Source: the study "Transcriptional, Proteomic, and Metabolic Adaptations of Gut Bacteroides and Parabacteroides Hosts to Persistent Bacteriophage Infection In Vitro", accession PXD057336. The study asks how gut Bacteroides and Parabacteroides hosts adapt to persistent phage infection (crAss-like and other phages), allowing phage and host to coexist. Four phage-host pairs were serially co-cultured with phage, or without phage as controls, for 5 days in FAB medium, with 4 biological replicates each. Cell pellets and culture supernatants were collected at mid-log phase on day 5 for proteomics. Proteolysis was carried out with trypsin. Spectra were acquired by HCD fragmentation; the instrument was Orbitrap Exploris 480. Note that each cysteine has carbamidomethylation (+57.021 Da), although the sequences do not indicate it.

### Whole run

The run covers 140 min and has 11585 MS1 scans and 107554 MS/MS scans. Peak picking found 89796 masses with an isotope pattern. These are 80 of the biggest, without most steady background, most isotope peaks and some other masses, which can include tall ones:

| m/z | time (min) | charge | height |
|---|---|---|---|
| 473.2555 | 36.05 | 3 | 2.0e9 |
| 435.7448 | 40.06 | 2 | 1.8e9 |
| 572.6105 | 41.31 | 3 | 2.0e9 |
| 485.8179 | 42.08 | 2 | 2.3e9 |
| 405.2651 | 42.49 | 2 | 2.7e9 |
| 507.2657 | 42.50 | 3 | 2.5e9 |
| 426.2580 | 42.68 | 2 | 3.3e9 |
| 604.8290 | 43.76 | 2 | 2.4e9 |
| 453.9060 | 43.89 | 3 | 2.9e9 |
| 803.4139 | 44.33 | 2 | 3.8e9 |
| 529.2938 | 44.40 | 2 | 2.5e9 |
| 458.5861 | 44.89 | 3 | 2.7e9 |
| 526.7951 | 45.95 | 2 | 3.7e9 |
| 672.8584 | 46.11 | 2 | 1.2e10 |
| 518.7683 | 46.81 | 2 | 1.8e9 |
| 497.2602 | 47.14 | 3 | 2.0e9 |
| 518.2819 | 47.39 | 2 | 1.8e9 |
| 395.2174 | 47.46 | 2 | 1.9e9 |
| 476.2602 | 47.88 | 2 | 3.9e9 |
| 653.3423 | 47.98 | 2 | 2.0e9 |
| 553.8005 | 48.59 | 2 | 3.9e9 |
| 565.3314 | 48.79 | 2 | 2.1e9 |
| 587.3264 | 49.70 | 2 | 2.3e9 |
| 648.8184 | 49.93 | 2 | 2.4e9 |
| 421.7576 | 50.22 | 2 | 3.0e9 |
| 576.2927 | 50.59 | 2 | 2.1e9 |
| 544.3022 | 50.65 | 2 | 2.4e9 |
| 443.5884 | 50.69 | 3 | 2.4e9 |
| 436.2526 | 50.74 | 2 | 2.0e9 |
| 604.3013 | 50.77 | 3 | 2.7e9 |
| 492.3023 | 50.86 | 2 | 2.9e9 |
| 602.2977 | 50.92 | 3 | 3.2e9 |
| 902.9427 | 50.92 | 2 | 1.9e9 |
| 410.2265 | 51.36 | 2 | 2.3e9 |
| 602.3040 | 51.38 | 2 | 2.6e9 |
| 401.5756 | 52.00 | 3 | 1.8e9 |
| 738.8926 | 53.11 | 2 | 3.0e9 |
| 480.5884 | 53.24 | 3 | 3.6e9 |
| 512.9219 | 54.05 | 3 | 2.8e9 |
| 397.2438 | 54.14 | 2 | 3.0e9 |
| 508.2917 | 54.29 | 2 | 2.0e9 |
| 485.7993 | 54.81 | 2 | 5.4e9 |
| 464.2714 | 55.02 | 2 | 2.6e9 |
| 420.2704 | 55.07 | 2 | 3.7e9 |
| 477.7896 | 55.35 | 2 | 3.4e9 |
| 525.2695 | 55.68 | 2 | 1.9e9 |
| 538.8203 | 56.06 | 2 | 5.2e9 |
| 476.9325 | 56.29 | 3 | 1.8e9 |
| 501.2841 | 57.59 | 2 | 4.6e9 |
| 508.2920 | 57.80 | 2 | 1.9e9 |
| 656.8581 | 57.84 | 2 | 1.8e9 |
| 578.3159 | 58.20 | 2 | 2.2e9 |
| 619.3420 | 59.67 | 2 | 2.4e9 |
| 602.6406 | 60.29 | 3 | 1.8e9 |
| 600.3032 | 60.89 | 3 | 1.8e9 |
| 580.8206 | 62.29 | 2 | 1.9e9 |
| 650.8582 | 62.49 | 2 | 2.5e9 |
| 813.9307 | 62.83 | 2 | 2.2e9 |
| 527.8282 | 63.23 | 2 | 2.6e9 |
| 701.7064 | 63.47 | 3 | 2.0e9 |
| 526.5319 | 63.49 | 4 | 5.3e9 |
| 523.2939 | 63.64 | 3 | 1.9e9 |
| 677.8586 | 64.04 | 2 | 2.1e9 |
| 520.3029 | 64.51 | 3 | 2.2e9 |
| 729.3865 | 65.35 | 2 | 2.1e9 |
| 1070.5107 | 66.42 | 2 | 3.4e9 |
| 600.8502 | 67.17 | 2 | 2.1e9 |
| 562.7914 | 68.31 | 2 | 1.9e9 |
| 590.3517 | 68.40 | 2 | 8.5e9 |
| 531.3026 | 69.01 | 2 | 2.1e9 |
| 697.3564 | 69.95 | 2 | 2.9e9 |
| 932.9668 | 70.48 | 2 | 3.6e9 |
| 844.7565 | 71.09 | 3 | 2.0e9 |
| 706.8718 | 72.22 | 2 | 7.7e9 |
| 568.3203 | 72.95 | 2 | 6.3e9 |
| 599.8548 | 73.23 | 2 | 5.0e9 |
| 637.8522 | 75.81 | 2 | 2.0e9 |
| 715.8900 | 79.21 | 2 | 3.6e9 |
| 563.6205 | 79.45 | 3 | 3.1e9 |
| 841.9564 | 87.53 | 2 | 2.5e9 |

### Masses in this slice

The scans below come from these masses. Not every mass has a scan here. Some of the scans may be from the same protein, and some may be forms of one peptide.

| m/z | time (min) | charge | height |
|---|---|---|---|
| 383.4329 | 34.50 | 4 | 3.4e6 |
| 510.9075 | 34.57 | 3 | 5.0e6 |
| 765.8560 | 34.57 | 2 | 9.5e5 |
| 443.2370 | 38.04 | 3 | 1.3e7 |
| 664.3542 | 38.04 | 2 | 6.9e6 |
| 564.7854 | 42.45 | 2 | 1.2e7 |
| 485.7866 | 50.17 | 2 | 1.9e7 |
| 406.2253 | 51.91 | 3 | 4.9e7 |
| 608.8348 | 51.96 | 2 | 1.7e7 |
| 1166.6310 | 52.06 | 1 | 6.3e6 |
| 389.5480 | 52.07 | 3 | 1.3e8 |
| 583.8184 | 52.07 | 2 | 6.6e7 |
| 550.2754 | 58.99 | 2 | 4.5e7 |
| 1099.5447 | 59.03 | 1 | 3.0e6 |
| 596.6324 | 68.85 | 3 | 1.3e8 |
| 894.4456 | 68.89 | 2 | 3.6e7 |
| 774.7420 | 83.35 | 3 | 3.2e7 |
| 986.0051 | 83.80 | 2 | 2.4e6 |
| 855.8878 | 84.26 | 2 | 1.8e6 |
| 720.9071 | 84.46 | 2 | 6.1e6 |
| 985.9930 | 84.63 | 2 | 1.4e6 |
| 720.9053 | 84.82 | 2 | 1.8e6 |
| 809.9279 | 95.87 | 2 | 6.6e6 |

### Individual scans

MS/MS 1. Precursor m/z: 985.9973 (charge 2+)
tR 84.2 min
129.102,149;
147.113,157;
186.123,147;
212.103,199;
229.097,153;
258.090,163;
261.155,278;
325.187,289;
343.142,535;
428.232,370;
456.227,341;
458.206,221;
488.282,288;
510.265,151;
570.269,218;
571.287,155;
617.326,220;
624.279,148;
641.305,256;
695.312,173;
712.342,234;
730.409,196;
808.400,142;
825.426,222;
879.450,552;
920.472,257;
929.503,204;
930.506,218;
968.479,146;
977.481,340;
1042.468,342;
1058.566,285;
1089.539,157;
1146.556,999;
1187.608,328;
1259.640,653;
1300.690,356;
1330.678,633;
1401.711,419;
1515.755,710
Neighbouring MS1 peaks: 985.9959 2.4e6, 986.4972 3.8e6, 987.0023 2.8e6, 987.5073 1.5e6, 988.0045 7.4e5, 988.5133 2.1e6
Top hit: MPNINAALGCAQLENLNK, probability 0.99
From: GDP-perosamine synthase (EAJ06_12460, A0A4Q5HCX3, Bacteroides intestinalis)
Annotation:
- 147.113: y1
- 261.155: y2
- 488.282: y4
- 617.326: y5
- 730.409: y6
- 929.503: y8
- 1089.539: y9
- 1146.556: y10
- 1259.640: y11
- 1330.678: y12
- 1401.711: y13
- 1515.755: y14
- 920.472: y17^2
- 229.097: b2
- 343.142: b3
- 456.227: b4
- 570.269: b5
- 641.305: b6
- 712.342: b7
- 825.426: b8
- 129.102: y1-H2O
- 624.279: b6-NH3
- 695.312: b7-NH3
- 808.400: b8-NH3
- 428.232: a4
- 977.481: parent-NH3^2
- 212.103: internal-PN
- 325.187: internal-PNI
- 510.265: internal-PNINA
Probable second peptide in the scan: NVPCTVIEAGPCVVTQVK, charge 2, m/z 986.01; its peaks: y8 930.506, y10 1058.566, y11 1187.608, y12 1300.690

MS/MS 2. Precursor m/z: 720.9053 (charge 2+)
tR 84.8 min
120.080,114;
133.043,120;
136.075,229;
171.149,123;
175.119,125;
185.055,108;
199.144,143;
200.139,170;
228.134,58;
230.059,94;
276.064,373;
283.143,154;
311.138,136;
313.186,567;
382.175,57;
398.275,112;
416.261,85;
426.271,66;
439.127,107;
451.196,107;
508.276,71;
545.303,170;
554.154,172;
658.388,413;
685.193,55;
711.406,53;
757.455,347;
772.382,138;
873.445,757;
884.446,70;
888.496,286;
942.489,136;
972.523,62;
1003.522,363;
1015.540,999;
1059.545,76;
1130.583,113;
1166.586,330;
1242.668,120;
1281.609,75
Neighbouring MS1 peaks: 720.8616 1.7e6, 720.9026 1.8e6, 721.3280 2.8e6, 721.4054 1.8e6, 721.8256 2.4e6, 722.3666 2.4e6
Top hit: VVNIPSSVRLEDL, probability 0.90
From: GDP-perosamine synthase (EAJ06_12460, A0A4Q5HCX3, Bacteroides intestinalis)
Annotation:
- 1015.540: y9
- 508.276: y9^2
- 1242.668: y11
- 199.144: b2
- 313.186: b3
- 426.271: b4
- 171.149: a2
- 398.275: a4
Probable second peptide in the scan: CDYDMVLEQLR, charge 2, m/z 721.32; its peaks: y1 175.119, b2 276.064, y3 416.261, b3 439.127, y4 545.303, b4 554.154, y5 658.388, b5 685.193, y6 757.455, y7 888.496, y8 1003.522, y9 1166.586, y10 1281.609

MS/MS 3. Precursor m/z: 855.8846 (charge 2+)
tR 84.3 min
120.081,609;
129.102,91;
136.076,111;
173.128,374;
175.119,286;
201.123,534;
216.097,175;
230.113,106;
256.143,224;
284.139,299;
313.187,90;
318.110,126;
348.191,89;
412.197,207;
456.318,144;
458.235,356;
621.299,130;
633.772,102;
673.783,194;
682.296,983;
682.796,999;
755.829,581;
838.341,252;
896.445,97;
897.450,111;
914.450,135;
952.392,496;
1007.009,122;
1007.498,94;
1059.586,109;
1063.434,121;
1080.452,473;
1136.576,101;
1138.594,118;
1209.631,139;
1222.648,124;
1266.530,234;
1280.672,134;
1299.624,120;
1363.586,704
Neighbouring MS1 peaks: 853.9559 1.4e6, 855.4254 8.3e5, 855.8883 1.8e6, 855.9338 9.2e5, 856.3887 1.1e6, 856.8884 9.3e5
Top hit: SIFPWQNGCYPADR, probability 0.99
From: Phosphoribosylformylglycinamidine synthase (purL, A0AAQ0RRG0, Bacteroides intestinalis)
Annotation:
- 175.119: y1
- 458.235: y4
- 621.299: y5
- 952.392: y8
- 1080.452: y9
- 1266.530: y10
- 633.772: y10^2
- 1363.586: y11
- 682.296: y11^2
- 755.829: y12^2
- 201.123: b2
- 348.191: b3
- 1063.434: y9-NH3
- 673.783: y11-NH3^2
- 173.128: a2
- 256.143: internal-PW-CO
- 284.139: internal-PW
- 412.197: internal-PWQ
- 120.081: imm(F)
- 136.076: imm(Y)
- 682.796: y11^2 isotope

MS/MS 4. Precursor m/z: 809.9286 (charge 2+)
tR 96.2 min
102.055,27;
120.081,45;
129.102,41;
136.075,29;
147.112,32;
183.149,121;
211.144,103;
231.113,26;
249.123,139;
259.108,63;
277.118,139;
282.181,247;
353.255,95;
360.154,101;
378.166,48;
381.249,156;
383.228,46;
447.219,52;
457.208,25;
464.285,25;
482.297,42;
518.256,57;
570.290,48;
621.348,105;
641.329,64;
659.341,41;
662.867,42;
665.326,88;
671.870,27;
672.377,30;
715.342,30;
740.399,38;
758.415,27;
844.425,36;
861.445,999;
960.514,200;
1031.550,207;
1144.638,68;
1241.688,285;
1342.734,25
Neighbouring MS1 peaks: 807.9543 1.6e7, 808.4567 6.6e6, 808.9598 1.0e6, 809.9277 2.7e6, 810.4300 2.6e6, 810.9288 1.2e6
Top hit: EFTPLAVPVFAGNEK, probability 0.99
From: GDP-perosamine synthase (EAJ06_12460, A0A4Q5HCX3, Bacteroides intestinalis)
Annotation:
- 147.112: y1
- 447.219: y4
- 518.256: y5
- 665.326: y6
- 861.445: y8
- 960.514: y9
- 1031.550: y10
- 1144.638: y11
- 1241.688: y12
- 621.348: y12^2
- 1342.734: y13
- 671.870: y13^2
- 277.118: b2
- 378.166: b3
- 659.341: b6
- 129.102: y1-H2O
- 844.425: y8-NH3
- 662.867: y13-H2O^2
- 259.108: b2-H2O
- 360.154: b3-H2O
- 457.208: b4-H2O
- 570.290: b5-H2O
- 641.329: b6-H2O
- 740.399: b7-H2O
- 102.055: a1
- 249.123: a2
- 183.149: internal-PL-CO
- 211.144: internal-PL
- 282.181: internal-PLA
- 381.249: internal-PLAV
- 383.228: internal-TPLA
- 120.081: imm(F)
- 672.377: y13^2 isotope

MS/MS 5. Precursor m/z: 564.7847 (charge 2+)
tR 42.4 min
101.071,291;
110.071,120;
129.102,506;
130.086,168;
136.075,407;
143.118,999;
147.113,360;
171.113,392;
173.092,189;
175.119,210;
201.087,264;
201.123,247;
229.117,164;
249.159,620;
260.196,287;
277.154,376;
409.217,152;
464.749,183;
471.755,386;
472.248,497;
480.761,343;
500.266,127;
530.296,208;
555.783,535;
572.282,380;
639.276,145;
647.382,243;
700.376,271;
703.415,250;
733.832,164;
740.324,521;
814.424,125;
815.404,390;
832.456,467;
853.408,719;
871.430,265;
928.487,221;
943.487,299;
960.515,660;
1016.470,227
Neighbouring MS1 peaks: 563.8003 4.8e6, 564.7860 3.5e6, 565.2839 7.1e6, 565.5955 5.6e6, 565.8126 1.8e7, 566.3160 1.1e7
Top hit: EALDKYYAR, probability 0.99
From: Phosphoribosylformylglycinamidine synthase (purL, A0AAQ0RRG0, Bacteroides intestinalis)
Annotation:
- 175.119: y1
- 409.217: y3
- 572.282: y4
- 700.376: y5
- 815.404: y6
- 928.487: y7
- 464.749: y7^2
- 500.266: y8^2
- 201.087: b2
- 173.092: a2
- 555.783: parent-H2O^2
- 136.075: imm(Y)

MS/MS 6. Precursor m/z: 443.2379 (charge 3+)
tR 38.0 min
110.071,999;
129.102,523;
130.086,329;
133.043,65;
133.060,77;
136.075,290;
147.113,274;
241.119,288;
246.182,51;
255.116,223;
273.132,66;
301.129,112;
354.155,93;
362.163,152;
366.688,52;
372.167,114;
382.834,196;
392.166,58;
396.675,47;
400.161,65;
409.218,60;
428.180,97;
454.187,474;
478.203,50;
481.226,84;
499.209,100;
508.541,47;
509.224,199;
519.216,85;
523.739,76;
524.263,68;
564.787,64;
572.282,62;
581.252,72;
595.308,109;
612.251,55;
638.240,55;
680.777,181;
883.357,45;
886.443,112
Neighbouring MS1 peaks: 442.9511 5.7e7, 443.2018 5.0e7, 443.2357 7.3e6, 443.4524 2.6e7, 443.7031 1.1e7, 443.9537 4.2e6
Top hit: AKEALDKYYAR, probability 0.90
From: Phosphoribosylformylglycinamidine synthase (purL, A0AAQ0RRG0, Bacteroides intestinalis)
Annotation:
- 409.218: y3
- 572.282: y4
- 564.787: y9^2
- 136.075: imm(Y)

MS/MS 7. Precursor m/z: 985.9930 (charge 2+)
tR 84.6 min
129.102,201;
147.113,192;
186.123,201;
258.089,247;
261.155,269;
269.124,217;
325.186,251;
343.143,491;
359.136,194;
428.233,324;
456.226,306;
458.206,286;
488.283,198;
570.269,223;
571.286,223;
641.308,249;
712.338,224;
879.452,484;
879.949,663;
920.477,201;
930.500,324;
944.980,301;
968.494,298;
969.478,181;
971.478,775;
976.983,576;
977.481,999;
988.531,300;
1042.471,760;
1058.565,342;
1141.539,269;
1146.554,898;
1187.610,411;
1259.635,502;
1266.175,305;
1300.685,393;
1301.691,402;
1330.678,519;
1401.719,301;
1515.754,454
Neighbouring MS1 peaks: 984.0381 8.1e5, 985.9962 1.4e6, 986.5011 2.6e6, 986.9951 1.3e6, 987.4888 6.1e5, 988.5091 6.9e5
The same precursor as scan 1 and at about the same time. The peaks in common include that scan's y2, y4, y10, y11, y12, y13, y14 and y17^2.
Top hit: MPNINAALGCAQLENLNK, probability 0.99
From: GDP-perosamine synthase (EAJ06_12460, A0A4Q5HCX3, Bacteroides intestinalis)
Annotation:
- 147.113: y1
- 261.155: y2
- 488.283: y4
- 1146.554: y10
- 1259.635: y11
- 1330.678: y12
- 1401.719: y13
- 1515.754: y14
- 920.477: y17^2
- 343.143: b3
- 456.226: b4
- 570.269: b5
- 641.308: b6
- 712.338: b7
- 1042.471: b10
- 129.102: y1-H2O
- 428.233: a4
- 976.983: parent-H2O^2
- 977.481: parent-NH3^2
- 325.186: internal-PNI

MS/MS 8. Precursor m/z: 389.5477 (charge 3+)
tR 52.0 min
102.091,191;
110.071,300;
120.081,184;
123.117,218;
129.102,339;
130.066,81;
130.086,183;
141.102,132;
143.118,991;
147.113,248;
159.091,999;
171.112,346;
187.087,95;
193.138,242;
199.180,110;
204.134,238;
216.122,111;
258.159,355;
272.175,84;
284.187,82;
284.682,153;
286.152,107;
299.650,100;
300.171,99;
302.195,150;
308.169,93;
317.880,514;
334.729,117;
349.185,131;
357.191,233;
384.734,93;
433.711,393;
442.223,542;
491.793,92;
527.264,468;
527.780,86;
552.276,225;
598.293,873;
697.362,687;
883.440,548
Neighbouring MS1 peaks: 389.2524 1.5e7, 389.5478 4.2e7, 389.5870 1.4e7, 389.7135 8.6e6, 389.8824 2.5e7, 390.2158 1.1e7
Top hit: LGIWVAHGEGK, probability 0.99
From: Phosphoribosylformylglycinamidine synthase (purL, A0AAQ0RRG0, Bacteroides intestinalis)
Annotation:
- 147.113: y1
- 204.134: y2
- 598.293: y6
- 299.650: y6^2
- 697.362: y7
- 349.185: y7^2
- 883.440: y8
- 442.223: y8^2
- 171.112: b2
- 129.102: y1-H2O
- 130.086: y1-NH3
- 187.087: y4-NH3^2
- 433.711: y8-NH3^2
- 143.118: a2
- 258.159: internal-WV-CO
- 272.175: internal-IW-CO
- 286.152: internal-WV
- 300.171: internal-IW
- 308.169: internal-VAH
- 357.191: internal-GIW
- 110.071: imm(H)
- 159.091: imm(W)

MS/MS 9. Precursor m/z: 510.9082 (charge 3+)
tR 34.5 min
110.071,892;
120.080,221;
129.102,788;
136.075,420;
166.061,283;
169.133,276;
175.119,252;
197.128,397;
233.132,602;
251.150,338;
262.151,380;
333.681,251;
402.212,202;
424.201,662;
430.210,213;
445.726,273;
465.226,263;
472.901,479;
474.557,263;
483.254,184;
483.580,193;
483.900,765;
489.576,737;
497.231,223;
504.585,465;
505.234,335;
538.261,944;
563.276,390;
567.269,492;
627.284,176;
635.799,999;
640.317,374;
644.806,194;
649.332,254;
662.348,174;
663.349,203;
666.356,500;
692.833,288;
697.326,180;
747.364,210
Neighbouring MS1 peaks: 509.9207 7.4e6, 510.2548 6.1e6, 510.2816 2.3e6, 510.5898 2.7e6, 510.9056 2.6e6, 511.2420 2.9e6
Top hit: M(+15.99)LHNESHKFESR, probability 0.99
From: Phosphoribosylformylglycinamidine synthase (purL, A0AAQ0RRG0, Bacteroides intestinalis)
Annotation:
- 175.119: y1
- 262.151: y2
- 538.261: y4
- 666.356: y5
- 333.681: y5^2
- 402.212: y6^2
- 445.726: y7^2
- 567.269: y9^2
- 635.799: y10^2
- 424.201: y10^3
- 497.231: b8^2
- 649.332: y5-NH3
- 627.284: y10-NH3^2
- 197.128: b2-CH4SO
- 233.132: a2
- 489.576: parent-CH4SO^3
- 505.234: parent-NH3^3
- 251.150: internal-LH
- 110.071: imm(H)
- 120.080: imm(F)

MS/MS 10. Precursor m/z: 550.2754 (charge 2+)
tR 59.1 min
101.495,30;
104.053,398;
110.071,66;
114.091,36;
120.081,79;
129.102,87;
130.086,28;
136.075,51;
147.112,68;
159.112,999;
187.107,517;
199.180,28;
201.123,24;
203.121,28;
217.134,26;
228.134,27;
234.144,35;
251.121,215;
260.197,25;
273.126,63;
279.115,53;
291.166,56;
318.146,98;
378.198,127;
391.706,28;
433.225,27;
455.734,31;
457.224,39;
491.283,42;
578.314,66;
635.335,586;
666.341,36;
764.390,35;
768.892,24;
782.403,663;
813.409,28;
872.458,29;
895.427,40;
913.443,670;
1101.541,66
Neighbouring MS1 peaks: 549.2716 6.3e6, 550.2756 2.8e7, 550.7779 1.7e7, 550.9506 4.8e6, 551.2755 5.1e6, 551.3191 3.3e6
Top hit: SVMFGSLSGSK, probability 0.99
From: Phosphoribosylformylglycinamidine synthase (purL, A0AAQ0RRG0, Bacteroides intestinalis)
Annotation:
- 147.112: y1
- 234.144: y2
- 291.166: y3
- 378.198: y4
- 491.283: y5
- 578.314: y6
- 635.335: y7
- 782.403: y8
- 391.706: y8^2
- 913.443: y9
- 457.224: y9^2
- 187.107: b2
- 318.146: b3
- 129.102: y1-H2O
- 130.086: y1-NH3
- 764.390: y8-H2O
- 895.427: y9-H2O
- 159.112: a2
- 201.123: internal-SL
- 251.121: internal-MF-CO
- 279.115: internal-MF
- 104.053: imm(M)
- 120.081: imm(F)

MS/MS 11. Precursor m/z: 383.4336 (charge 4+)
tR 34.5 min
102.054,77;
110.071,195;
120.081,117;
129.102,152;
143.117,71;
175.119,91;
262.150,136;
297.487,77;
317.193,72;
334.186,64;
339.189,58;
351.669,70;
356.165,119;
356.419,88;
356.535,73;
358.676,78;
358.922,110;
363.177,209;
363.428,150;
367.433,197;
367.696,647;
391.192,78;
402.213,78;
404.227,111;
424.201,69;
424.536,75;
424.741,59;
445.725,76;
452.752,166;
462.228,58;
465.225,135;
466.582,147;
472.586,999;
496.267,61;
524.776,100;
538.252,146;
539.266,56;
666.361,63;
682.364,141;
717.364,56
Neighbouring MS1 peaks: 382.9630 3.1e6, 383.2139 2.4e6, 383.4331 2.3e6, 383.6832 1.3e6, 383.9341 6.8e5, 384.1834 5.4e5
The same neutral mass as scan 9, at another charge and at about the same time. The peaks in common include scan 9's y1, y2, y4, y5, y6^2, y7^2 and y10^3.
Top hit: M(+15.99)LHNESHKFESR, probability 0.99
From: Phosphoribosylformylglycinamidine synthase (purL, A0AAQ0RRG0, Bacteroides intestinalis)
Annotation:
- 175.119: y1
- 262.150: y2
- 391.192: y3
- 538.252: y4
- 666.361: y5
- 402.213: y6^2
- 445.725: y7^2
- 297.487: y7^3
- 424.201: y10^3
- 334.186: b3-CH4SO
- 367.433: parent-CH4SO^4
- 102.054: imm(E)
- 110.071: imm(H)
- 120.081: imm(F)
- 424.536: y10^3 isotope

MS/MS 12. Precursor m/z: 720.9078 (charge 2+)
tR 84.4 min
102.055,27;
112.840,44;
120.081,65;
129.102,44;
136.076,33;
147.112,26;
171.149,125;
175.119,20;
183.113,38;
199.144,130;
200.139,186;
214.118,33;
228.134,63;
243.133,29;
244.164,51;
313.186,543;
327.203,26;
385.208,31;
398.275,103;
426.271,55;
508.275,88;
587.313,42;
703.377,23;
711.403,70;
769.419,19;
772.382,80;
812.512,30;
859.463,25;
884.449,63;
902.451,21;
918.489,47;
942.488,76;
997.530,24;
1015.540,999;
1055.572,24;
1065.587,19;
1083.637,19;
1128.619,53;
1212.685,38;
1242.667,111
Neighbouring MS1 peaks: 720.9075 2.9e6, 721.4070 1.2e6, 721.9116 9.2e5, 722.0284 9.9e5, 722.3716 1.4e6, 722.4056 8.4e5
The same precursor as scan 2 and at about the same time. Recurring here: scan 2's b2, b3, b4, y9, y9^2 and y11.
Top hit: VVNIPSSVRLEDL, probability 0.90
From: GDP-perosamine synthase (EAJ06_12460, A0A4Q5HCX3, Bacteroides intestinalis)
Annotation:
- 918.489: y8
- 1015.540: y9
- 508.275: y9^2
- 1128.619: y10
- 1242.667: y11
- 199.144: b2
- 313.186: b3
- 426.271: b4
- 997.530: y9-H2O
- 171.149: a2
- 398.275: a4
- 200.139: internal-NI-CO
- 214.118: internal-VN
- 228.134: internal-NI
- 243.133: internal-LE
- 327.203: internal-VNI
- 385.208: internal-IPSS
- 102.055: imm(E)

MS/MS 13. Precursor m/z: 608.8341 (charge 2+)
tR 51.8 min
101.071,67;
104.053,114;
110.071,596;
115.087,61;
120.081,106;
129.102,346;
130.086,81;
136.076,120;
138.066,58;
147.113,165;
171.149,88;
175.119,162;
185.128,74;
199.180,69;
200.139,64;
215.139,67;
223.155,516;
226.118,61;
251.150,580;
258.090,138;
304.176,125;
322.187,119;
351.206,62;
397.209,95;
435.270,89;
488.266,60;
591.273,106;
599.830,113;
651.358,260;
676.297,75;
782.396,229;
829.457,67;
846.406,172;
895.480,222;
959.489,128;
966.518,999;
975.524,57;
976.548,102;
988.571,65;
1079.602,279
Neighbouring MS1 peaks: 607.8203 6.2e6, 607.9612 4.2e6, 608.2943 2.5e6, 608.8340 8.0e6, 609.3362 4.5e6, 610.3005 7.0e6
Top hit: HLAIMPHLER, probability 0.99
From: Phosphoribosylformylglycinamidine synthase (purL, A0AAQ0RRG0, Bacteroides intestinalis)
Annotation:
- 175.119: y1
- 651.358: y5
- 782.396: y6
- 895.480: y7
- 966.518: y8
- 1079.602: y9
- 251.150: b2
- 322.187: b3
- 435.270: b4
- 304.176: b3-H2O
- 223.155: a2
- 599.830: parent-H2O^2
- 185.128: internal-LA
- 104.053: imm(M)
- 110.071: imm(H)

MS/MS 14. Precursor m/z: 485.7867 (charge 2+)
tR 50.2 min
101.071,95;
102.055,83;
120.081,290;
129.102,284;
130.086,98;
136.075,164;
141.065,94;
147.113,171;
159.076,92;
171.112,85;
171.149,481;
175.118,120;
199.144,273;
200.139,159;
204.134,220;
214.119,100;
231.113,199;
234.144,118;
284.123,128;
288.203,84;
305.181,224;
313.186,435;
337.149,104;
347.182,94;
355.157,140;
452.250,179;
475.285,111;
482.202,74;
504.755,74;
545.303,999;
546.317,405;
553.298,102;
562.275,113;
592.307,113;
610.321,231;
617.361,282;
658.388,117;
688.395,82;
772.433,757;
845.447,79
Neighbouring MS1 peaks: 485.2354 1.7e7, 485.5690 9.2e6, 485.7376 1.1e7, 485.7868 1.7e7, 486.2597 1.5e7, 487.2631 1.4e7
Against scan 2, this peptide measures about 470.24 Da lighter. Recurring here: that scan's b2 and b3. Shifted by that mass: scan 2's y9 to 545.303 (y5 here), y11 to 772.433 (y7 here).
Top hit: VVNIPSSVR, probability 0.99
From: GDP-perosamine synthase (EAJ06_12460, A0A4Q5HCX3, Bacteroides intestinalis)
Annotation:
- 175.118: y1
- 545.303: y5
- 658.388: y6
- 772.433: y7
- 199.144: b2
- 313.186: b3
- 171.149: a2

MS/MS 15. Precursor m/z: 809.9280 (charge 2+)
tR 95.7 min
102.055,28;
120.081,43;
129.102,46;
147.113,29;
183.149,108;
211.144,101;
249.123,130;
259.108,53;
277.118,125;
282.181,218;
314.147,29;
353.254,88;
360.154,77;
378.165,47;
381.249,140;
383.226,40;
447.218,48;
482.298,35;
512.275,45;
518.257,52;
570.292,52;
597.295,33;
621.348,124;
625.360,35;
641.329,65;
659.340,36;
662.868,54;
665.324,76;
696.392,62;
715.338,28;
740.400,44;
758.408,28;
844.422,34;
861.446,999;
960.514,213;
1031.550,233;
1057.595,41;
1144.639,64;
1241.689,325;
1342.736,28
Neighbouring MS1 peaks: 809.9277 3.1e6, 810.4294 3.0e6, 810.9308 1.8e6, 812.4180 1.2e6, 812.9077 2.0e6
Same precursor as scan 4 and at about the same time. Recurring here: scan 4's y6, y8, y9, y10, y11, y12, y12^2 and y13.
Top hit: EFTPLAVPVFAGNEK, probability 0.99
From: GDP-perosamine synthase (EAJ06_12460, A0A4Q5HCX3, Bacteroides intestinalis)
Annotation:
- 147.113: y1
- 447.218: y4
- 518.257: y5
- 665.324: y6
- 861.446: y8
- 960.514: y9
- 1031.550: y10
- 1144.639: y11
- 1241.689: y12
- 621.348: y12^2
- 1342.736: y13
- 277.118: b2
- 378.165: b3
- 659.340: b6
- 758.408: b7
- 129.102: y1-H2O
- 844.422: y8-NH3
- 662.868: y13-H2O^2
- 259.108: b2-H2O
- 360.154: b3-H2O
- 570.292: b5-H2O
- 641.329: b6-H2O
- 740.400: b7-H2O
- 102.055: a1
- 249.123: a2
- 183.149: internal-PL-CO
- 211.144: internal-PL
- 282.181: internal-PLA
- 381.249: internal-PLAV
- 383.226: internal-TPLA
- 120.081: imm(F)

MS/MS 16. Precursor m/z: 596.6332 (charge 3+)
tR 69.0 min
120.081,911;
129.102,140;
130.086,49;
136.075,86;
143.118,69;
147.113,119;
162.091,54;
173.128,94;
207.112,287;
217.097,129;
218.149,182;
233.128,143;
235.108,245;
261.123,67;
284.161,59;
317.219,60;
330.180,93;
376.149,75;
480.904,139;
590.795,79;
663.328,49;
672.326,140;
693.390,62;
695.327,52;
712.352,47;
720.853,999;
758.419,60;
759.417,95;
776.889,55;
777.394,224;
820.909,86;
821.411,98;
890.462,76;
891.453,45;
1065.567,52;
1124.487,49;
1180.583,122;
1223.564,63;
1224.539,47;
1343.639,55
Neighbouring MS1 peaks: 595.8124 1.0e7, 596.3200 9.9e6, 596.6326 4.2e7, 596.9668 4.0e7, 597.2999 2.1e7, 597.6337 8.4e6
Top hit: FSLPYDEDKYNVVAK, probability 0.99
From: Phosphoribosylformylglycinamidine synthase (purL, A0AAQ0RRG0, Bacteroides intestinalis)
Annotation:
- 147.113: y1
- 218.149: y2
- 317.219: y3
- 693.390: y6
- 1180.583: y10
- 590.795: y10^2
- 1343.639: y11
- 672.326: y11^2
- 720.853: y12^2
- 480.904: y12^3
- 777.394: y13^2
- 820.909: y14^2
- 235.108: b2
- 129.102: y1-H2O
- 130.086: y1-NH3
- 217.097: b2-H2O
- 330.180: b3-H2O
- 207.112: a2
- 233.128: internal-PY-CO
- 261.123: internal-PY
- 376.149: internal-PYD
- 120.081: imm(F)
- 136.075: imm(Y)
- 821.411: y14^2 isotope

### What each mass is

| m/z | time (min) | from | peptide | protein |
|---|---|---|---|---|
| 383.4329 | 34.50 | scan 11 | M(+15.99)LHNESHKFESR | purL |
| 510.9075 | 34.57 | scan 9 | M(+15.99)LHNESHKFESR | purL |
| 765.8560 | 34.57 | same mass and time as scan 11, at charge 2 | M(+15.99)LHNESHKFESR | purL |
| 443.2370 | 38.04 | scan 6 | AKEALDKYYAR | purL |
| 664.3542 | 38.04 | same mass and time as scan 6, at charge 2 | AKEALDKYYAR | purL |
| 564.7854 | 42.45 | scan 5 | EALDKYYAR | purL |
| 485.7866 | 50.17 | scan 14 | VVNIPSSVR | GDP-perosamine synthase (A0A4Q5HCX3) |
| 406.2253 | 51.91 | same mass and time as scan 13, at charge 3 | HLAIMPHLER | purL |
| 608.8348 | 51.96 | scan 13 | HLAIMPHLER | purL |
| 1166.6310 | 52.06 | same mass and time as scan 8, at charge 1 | LGIWVAHGEGK | purL |
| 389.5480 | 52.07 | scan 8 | LGIWVAHGEGK | purL |
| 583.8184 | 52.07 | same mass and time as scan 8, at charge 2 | LGIWVAHGEGK | purL |
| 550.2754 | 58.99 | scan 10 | SVMFGSLSGSK | purL |
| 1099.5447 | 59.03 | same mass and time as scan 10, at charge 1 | SVMFGSLSGSK | purL |
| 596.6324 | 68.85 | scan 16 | FSLPYDEDKYNVVAK | purL |
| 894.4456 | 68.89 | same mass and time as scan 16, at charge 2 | FSLPYDEDKYNVVAK | purL |
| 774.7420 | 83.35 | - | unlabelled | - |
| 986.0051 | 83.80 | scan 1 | MPNINAALGCAQLENLNK | GDP-perosamine synthase (A0A4Q5HCX3) |
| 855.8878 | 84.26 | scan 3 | SIFPWQNGCYPADR | purL |
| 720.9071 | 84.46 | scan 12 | VVNIPSSVRLEDL | GDP-perosamine synthase (A0A4Q5HCX3) |
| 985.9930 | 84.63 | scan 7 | MPNINAALGCAQLENLNK | GDP-perosamine synthase (A0A4Q5HCX3) |
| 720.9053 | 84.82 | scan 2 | VVNIPSSVRLEDL | GDP-perosamine synthase (A0A4Q5HCX3) |
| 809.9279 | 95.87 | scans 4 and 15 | EFTPLAVPVFAGNEK | GDP-perosamine synthase (A0A4Q5HCX3) |

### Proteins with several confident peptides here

- Scans 1, 2, 4, 7, 12, 14 and 15: 4 peptides of GDP-perosamine synthase (EAJ06_12460, A0A4Q5HCX3, Bacteroides intestinalis). These scans cover residues 19-33, 263-280 and 373-385 of its 385 residues.
- Scans 3, 5, 6, 8, 9, 10, 11, 13 and 16: 8 peptides of Phosphoribosylformylglycinamidine synthase (purL, A0AAQ0RRG0, Bacteroides intestinalis). These scans cover residues 1060-1070, 1101-1112, 1123-1159 and 1186-1209 of its 1234 residues.